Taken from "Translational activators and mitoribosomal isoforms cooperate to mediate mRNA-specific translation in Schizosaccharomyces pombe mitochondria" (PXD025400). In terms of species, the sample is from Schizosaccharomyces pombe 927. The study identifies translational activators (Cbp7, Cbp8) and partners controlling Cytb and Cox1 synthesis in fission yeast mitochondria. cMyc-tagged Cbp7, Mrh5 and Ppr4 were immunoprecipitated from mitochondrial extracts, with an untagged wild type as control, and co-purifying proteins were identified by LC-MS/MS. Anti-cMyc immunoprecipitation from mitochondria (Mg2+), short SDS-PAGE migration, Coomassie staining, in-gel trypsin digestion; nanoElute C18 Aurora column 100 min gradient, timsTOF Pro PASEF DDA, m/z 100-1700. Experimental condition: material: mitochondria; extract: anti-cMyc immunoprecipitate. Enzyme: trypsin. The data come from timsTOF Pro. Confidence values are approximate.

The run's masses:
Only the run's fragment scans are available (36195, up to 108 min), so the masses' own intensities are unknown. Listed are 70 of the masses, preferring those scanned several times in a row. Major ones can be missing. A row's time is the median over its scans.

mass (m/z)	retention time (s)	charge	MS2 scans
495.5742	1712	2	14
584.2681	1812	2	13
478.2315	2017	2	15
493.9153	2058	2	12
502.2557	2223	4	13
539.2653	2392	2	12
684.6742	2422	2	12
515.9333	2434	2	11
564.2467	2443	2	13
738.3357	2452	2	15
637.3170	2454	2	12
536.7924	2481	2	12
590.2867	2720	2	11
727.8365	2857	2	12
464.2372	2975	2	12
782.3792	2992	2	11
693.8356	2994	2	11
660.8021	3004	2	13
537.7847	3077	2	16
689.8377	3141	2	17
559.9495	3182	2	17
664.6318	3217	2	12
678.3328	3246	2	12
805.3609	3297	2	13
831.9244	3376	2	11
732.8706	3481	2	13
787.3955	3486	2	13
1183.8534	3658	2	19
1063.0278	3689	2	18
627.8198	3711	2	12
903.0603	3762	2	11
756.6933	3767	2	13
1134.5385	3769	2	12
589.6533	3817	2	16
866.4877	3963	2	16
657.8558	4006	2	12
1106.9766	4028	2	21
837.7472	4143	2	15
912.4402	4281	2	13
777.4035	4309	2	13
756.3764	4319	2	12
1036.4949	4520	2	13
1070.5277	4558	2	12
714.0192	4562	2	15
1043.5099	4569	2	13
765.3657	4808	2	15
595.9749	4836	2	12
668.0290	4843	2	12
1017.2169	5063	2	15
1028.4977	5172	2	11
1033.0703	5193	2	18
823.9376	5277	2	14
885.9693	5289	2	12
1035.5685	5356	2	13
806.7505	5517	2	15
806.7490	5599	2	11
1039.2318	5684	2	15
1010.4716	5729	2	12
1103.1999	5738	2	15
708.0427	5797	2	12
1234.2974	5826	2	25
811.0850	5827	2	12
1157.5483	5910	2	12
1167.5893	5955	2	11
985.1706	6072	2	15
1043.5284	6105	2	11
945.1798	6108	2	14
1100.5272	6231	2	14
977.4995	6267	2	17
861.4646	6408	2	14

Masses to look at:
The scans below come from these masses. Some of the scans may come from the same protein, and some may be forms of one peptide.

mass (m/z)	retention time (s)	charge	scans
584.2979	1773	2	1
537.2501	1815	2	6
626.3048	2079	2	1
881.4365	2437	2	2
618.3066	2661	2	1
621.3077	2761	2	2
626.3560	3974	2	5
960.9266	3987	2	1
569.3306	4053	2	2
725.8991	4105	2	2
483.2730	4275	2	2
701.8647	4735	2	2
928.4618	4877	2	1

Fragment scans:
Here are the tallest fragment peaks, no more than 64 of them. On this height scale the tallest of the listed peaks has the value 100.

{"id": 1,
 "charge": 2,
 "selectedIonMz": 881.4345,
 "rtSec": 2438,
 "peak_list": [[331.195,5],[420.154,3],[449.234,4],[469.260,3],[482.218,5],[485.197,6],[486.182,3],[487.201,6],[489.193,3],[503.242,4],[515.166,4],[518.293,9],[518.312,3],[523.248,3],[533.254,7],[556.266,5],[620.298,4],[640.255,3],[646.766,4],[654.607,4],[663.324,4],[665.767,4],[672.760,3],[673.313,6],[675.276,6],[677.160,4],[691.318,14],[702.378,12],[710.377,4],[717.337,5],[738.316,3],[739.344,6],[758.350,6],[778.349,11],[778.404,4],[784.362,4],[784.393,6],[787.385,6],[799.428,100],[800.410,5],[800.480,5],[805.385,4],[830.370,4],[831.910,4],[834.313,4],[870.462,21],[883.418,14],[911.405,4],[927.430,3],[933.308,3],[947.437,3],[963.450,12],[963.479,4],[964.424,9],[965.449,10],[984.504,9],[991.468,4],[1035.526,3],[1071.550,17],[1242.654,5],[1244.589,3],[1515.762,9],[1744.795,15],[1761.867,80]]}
Peptide candidates:
* TSGSSTGLSNAPPSANVSK - 90%
Annotated peaks: 518.293 y5+, 663.324 a8+, 673.313 b8-H2O+, 691.318 b8+, 702.378 y7+, 778.349 b9+, 778.404 y17-H2O++, 787.385 y17++, 799.428 y8+, 870.462 y9+, 963.450 b11+, 984.504 y10+, 1071.550 y11+, 1244.589 b14+, 1761.867 precursor+

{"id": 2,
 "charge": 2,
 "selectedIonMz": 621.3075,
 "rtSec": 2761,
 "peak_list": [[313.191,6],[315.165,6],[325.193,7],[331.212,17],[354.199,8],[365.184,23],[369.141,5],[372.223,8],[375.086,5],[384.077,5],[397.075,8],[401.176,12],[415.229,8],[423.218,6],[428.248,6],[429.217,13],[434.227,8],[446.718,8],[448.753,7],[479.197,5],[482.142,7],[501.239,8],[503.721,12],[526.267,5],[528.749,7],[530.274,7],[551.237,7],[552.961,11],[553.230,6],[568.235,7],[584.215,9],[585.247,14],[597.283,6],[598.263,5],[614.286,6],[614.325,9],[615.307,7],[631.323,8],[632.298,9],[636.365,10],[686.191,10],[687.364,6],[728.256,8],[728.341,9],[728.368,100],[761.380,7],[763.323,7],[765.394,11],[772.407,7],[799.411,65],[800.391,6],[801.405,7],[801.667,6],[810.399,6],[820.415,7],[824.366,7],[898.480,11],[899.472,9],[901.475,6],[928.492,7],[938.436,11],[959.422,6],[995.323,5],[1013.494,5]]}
Peptide candidates:
* LDDVAPNADGVR - 99%
Annotated peaks: 331.212 y3+, 429.217 y4-NH3+, 614.286 y6-NH3+, 631.323 y6+, 728.368 y7+, 799.411 y8+, 898.480 y9+, 1013.494 y10+

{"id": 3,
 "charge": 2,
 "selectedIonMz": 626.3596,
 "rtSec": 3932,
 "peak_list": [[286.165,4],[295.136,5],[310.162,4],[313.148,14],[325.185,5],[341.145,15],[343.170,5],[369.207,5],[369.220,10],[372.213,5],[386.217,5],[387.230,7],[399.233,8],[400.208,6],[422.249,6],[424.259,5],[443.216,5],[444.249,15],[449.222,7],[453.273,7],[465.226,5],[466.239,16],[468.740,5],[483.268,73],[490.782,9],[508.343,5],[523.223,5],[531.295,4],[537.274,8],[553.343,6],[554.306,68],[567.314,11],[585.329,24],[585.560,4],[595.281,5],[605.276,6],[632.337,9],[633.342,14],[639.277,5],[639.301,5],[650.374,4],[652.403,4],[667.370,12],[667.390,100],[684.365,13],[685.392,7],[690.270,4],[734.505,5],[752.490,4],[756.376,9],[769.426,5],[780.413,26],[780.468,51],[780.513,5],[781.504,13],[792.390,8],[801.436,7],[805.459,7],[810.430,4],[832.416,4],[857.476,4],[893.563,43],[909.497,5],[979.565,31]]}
Peptide candidates:
* GDSVILIAPPRN - 99%
Annotated peaks: 341.145 b4-H2O+, 386.217 y3+, 422.249 internal APPR, 466.239 y4-NH3+, 483.268 y4+, 537.274 y5-NH3+, 554.306 y5+, 567.314 b6-H2O+, 585.329 b6+, 650.374 y6-NH3+, 667.390 y6+, 780.468 y7+, 893.563 y8+

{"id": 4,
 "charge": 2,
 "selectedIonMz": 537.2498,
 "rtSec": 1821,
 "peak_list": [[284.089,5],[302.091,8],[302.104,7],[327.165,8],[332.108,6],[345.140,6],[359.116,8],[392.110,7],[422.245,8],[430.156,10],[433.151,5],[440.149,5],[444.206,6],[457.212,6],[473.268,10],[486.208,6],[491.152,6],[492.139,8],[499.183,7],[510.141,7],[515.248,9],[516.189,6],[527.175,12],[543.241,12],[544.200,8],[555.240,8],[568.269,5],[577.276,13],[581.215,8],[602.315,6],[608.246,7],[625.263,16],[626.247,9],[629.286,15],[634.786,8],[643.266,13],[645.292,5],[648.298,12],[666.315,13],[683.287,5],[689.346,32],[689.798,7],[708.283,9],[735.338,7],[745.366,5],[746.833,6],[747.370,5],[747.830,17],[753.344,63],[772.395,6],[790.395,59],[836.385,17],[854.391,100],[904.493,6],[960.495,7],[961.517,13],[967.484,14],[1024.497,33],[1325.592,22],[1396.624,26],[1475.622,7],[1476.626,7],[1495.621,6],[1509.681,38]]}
Peptide candidates: no confident match

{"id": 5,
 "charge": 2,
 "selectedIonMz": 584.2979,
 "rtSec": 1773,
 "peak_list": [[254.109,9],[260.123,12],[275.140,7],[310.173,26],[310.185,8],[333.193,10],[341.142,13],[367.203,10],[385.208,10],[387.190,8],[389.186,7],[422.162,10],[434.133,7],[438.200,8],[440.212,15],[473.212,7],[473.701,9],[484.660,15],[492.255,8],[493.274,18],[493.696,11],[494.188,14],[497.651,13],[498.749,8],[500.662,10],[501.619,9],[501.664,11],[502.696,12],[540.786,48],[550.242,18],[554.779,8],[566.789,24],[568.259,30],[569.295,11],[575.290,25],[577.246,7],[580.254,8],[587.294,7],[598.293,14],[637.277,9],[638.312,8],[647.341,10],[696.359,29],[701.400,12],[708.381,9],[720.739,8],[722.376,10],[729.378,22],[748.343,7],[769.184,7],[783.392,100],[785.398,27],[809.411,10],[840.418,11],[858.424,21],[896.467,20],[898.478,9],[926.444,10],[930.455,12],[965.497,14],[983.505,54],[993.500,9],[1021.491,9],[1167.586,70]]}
Peptide candidates:
* SPSISKEEYK - 99%
Annotated peaks: 254.109 b3-H2O+, 310.173 y2+, 367.203 b4-H2O+, 385.208 b4+, 387.190 internal KEE, 492.255 y8++, 540.786 y9++, 550.242 y4-H2O+, 568.259 y4+, 575.290 precursor-H2O++, 696.359 y5+, 729.378 b7+, 783.392 y6+, 840.418 b8-H2O+, 858.424 b8+, 896.467 y7+, 965.497 y8-H2O+, 983.505 y8+, 1021.491 b9+, 1167.586 precursor+

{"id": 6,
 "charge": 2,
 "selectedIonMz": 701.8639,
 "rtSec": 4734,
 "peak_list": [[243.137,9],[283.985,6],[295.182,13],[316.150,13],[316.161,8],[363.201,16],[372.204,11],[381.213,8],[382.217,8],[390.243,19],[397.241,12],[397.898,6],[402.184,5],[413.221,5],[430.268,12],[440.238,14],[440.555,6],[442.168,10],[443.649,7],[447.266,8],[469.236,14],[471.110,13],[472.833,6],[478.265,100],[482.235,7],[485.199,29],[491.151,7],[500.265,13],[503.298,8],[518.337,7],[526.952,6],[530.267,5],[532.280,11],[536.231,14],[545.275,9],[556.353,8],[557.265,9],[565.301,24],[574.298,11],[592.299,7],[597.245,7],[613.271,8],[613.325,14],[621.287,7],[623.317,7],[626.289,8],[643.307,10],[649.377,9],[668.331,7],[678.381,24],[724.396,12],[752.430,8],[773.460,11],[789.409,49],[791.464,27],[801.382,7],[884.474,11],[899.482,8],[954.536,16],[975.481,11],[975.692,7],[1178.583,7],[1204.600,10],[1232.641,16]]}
Peptide candidates:
* VAYDYLISPSFK - 99%
Annotated peaks: 316.161 b3-H2O+, 363.201 y3-H2O+, 381.213 y3+, 478.265 y4+, 565.301 y5+, 678.381 y6+, 773.460 y7-H2O+, 791.464 y7+, 954.536 y8+, 1232.641 y10+

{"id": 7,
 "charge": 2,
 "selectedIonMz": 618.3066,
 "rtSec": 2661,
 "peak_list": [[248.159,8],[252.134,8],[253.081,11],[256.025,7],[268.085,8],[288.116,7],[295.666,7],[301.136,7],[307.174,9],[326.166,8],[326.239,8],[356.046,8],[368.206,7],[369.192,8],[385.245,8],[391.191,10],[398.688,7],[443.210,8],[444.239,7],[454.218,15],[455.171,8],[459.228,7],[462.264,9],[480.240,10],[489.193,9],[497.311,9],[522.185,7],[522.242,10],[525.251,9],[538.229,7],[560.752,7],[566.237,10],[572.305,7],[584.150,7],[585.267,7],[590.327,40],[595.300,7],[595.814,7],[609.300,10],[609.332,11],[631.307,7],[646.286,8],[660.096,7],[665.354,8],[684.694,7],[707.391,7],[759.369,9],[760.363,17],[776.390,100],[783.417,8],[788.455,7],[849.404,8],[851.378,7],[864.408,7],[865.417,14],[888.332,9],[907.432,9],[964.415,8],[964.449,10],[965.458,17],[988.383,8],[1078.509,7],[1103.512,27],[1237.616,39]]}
Peptide candidates:
* IGTGMGEQSLSR - 90%
Annotated peaks: 454.218 y8++, 462.264 y4+, 590.327 y5+, 609.300 precursor-H2O++, 646.286 b7+, 759.369 y7-NH3+, 776.390 y7+, 907.432 y8+, 964.449 y9+

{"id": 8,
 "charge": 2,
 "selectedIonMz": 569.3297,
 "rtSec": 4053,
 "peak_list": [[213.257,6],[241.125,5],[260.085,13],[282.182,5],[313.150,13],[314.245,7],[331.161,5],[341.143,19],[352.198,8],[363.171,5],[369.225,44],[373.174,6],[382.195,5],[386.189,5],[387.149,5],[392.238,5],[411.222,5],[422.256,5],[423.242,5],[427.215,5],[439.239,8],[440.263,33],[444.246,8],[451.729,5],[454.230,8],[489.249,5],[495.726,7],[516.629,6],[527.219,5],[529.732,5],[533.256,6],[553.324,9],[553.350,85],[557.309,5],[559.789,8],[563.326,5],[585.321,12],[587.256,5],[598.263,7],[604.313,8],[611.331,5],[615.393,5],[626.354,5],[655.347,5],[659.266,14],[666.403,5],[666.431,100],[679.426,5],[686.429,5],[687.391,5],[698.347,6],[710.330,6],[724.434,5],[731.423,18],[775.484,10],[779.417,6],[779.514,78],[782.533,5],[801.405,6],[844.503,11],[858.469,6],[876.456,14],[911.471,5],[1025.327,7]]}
Peptide candidates:
* GDSVILIAPPR - 90%
Annotated peaks: 260.085 b3+, 282.182 internal IAP, 341.143 b4-H2O+, 352.198 y3-NH3+, 369.225 y3+, 423.242 y4-NH3+, 440.263 y4+, 454.230 b5-H2O+, 553.350 y5+, 585.321 b6+, 666.431 y6+, 779.514 y7+

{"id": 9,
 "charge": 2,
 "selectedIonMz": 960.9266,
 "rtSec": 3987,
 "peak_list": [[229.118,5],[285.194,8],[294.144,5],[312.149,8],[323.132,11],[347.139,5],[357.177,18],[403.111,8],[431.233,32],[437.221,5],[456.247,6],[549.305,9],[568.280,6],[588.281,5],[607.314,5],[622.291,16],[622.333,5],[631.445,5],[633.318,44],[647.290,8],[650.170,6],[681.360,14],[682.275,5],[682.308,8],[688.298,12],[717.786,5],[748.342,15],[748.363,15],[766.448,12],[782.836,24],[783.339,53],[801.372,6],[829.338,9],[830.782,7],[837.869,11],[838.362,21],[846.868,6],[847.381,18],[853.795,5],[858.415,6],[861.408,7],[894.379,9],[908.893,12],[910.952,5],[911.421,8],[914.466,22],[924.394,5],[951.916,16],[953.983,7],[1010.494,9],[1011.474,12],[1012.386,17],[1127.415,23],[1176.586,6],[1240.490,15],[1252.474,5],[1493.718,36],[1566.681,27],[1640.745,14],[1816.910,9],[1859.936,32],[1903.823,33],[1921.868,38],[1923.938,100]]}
Peptide candidates:
* VEQPNLLDDC[Carbamidomethyl]DGNFER - 90%
Annotated peaks: 229.118 b2+, 357.177 b3+, 456.247 internal NLLD, 568.280 b5+, 622.291 y5+, 681.360 b6+, 782.836 y13++, 837.869 y14-H2O++, 838.362 y14-NH3++, 846.868 y14++, 951.916 precursor-H2O++, 1012.386 y8+, 1127.415 y9+, 1240.490 y10+

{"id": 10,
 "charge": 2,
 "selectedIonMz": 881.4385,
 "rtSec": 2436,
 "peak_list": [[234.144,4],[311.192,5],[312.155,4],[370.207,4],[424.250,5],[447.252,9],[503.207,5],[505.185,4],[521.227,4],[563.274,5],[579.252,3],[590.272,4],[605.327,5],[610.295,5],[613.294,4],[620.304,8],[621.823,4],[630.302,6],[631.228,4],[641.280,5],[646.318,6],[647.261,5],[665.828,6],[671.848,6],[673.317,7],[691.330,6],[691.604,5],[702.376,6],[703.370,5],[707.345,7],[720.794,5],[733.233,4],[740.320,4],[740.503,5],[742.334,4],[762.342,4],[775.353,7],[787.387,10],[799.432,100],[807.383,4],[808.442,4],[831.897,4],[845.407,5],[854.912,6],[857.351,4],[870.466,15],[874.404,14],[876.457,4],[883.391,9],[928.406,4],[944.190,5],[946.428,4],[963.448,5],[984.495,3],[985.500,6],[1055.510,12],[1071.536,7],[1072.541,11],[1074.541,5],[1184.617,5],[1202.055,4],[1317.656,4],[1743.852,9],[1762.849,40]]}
Same precursor as scan 1 and at about the same time. The peaks in common include scan 1's b8+, b11+, y7+, y8+, y9+, y10+, y11+ and y17++.
Peptide candidates:
* TSGSSTGLSNAPPSANVSK - 99%
Annotated peaks: 234.144 y2+, 447.252 y4+, 503.207 b6-H2O+, 521.227 b6+, 605.327 y6+, 671.848 y14++, 673.317 b8-H2O+, 691.330 b8+, 702.376 y7+, 787.387 y17++, 799.432 y8+, 870.466 y9+, 874.404 b10-H2O+, 946.428 b11-NH3+, 963.448 b11+, 984.495 y10+, 1071.536 y11+, 1184.617 y12+

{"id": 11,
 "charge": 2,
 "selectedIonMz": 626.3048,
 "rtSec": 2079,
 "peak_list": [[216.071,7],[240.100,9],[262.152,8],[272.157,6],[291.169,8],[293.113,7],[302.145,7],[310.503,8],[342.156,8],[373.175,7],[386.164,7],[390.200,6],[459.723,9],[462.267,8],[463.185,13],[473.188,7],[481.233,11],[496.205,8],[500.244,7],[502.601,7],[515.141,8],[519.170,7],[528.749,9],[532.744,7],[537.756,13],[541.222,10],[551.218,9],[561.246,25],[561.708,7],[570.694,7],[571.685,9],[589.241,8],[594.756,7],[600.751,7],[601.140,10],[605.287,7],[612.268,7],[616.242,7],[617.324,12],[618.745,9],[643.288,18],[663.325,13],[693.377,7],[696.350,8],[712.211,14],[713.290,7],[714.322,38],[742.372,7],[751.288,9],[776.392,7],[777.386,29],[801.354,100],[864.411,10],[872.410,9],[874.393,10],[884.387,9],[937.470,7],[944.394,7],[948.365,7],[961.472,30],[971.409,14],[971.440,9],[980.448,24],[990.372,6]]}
Relative to scan 7, this peptide measures about 16.00 Da heavier. The peaks in common include scan 7's y4+ and y7+. Shifted by that mass: scan 7's y9+ to 980.448.
Peptide candidates:
* IGTGM[Oxidation]GEQSLSR - 90%
Annotated peaks: 262.152 y2+, 462.267 y4+, 561.246 y11-NH3++, 776.392 y7+, 980.448 y9+

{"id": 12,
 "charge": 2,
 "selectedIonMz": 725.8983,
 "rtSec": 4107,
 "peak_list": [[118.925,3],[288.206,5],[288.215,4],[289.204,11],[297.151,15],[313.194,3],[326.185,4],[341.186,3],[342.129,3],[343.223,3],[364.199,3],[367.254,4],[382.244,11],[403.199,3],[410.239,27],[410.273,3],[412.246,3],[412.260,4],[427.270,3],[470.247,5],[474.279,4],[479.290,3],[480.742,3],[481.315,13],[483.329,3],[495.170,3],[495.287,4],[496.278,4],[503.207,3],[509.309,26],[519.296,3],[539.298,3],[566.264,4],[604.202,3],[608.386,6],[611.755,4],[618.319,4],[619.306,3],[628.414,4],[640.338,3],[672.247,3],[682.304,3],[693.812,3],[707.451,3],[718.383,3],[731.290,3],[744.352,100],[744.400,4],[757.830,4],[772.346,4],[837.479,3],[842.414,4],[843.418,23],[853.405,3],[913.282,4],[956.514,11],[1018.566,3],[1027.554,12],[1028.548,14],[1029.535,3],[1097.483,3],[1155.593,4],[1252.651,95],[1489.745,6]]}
Peptide candidates:
* VVPQALVPEDDIR - 99%
Annotated peaks: 288.206 y2+, 342.129 internal PED, 410.239 internal PQAL, 412.260 internal QALV, 470.247 y8-NH3++, 495.287 b5+, 509.309 internal PQALV, 608.386 b6+, 618.319 y11-NH3++, 707.451 b7+, 744.352 y6+, 843.418 y7+, 956.514 y8+, 1027.554 y9+, 1155.593 y10+, 1252.651 y11+

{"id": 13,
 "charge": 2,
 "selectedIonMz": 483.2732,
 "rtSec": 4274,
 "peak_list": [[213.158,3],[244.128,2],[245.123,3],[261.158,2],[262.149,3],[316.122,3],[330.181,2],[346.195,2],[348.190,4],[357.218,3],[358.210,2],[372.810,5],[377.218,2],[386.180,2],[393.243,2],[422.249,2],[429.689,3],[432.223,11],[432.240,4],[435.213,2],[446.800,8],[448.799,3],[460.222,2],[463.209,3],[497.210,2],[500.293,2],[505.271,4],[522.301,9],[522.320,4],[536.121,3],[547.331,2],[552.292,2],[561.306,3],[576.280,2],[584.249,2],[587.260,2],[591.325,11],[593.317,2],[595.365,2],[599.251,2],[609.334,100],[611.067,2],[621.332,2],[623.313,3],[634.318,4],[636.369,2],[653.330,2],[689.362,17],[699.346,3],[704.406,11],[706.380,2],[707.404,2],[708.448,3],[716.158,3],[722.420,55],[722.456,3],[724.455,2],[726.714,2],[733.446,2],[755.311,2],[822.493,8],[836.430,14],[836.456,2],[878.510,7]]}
Peptide candidates:
* SGVLSFISR - 99%
Annotated peaks: 213.158 internal VL, 244.128 b3+, 245.123 y2-NH3+, 261.158 internal FI, 262.149 y2+, 330.181 internal LSF-H2O, 348.190 internal LSF, 357.218 b4+, 358.210 y3-NH3+, 505.271 y4-NH3+, 522.301 y4+, 591.325 b6+, 609.334 y5+, 704.406 b7+, 722.420 y6+, 878.510 y8+

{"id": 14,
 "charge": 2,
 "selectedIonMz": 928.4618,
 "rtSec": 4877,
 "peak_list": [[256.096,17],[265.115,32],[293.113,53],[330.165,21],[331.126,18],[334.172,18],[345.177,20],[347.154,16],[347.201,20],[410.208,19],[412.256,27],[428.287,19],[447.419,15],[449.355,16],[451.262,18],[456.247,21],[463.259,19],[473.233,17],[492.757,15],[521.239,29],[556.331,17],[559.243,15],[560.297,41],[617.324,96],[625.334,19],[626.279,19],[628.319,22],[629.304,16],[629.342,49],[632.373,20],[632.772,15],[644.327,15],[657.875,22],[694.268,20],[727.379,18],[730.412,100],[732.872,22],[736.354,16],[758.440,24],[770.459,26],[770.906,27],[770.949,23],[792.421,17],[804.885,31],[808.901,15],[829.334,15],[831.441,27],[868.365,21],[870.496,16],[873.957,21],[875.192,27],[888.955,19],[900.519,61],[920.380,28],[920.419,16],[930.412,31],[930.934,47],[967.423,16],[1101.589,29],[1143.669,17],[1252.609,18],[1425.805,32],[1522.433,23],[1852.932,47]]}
Peptide candidates:
* EYVFSENSGILGDVAAGK - 90%
Annotated peaks: 265.115 a2+, 293.113 b2+, 331.126 internal SEN, 410.208 internal YVF, 521.239 b4-H2O+, 560.297 y6+, 617.324 y7+, 626.279 b5+, 730.412 y8+, 732.872 y15++, 900.519 y10+, 1101.589 y12+

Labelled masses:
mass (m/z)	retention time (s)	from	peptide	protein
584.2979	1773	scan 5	SPSISKEEYK	SPAC22A12.16
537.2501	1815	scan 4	unknown	-
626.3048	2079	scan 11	IGTGM[Oxidation]GEQSLSR	bgs3
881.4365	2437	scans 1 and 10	TSGSSTGLSNAPPSANVSK	SPBC18E5.07
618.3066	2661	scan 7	IGTGMGEQSLSR	bgs3
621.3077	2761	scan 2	LDDVAPNADGVR	SPBC18E5.07
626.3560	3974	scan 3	GDSVILIAPPRN	lsm3
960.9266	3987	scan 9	VEQPNLLDDC[Carbamidomethyl]DGNFER	bgs3
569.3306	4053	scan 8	GDSVILIAPPR	lsm3
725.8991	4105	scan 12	VVPQALVPEDDIR	SPBC18E5.07
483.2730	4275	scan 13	SGVLSFISR	bgs3
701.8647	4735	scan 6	VAYDYLISPSFK	bgs3
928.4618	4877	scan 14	EYVFSENSGILGDVAAGK	bgs3

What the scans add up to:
- Scans 1, 2, 10 and 12: 3 peptides of Uncharacterized serine-rich protein C18E5.07 (SPBC18E5.07, O94497). These scans cover residues 55-67, 113-124 and 128-146 of its 615 residues.
- Scans 3 and 8: 2 peptides of LSM complex subunit lsm3 (lsm3, Q9Y7M4). These scans cover residues 82-93 of its 93 residues.
- Scans 6, 7, 9, 11, 13 and 14: 5 peptides of 1,3-beta-glucan synthase component bgs3 (bgs3, Q9P377). These scans cover residues 235-243, 303-314, 947-962, 1125-1142 and 1232-1243 of its 1826 residues.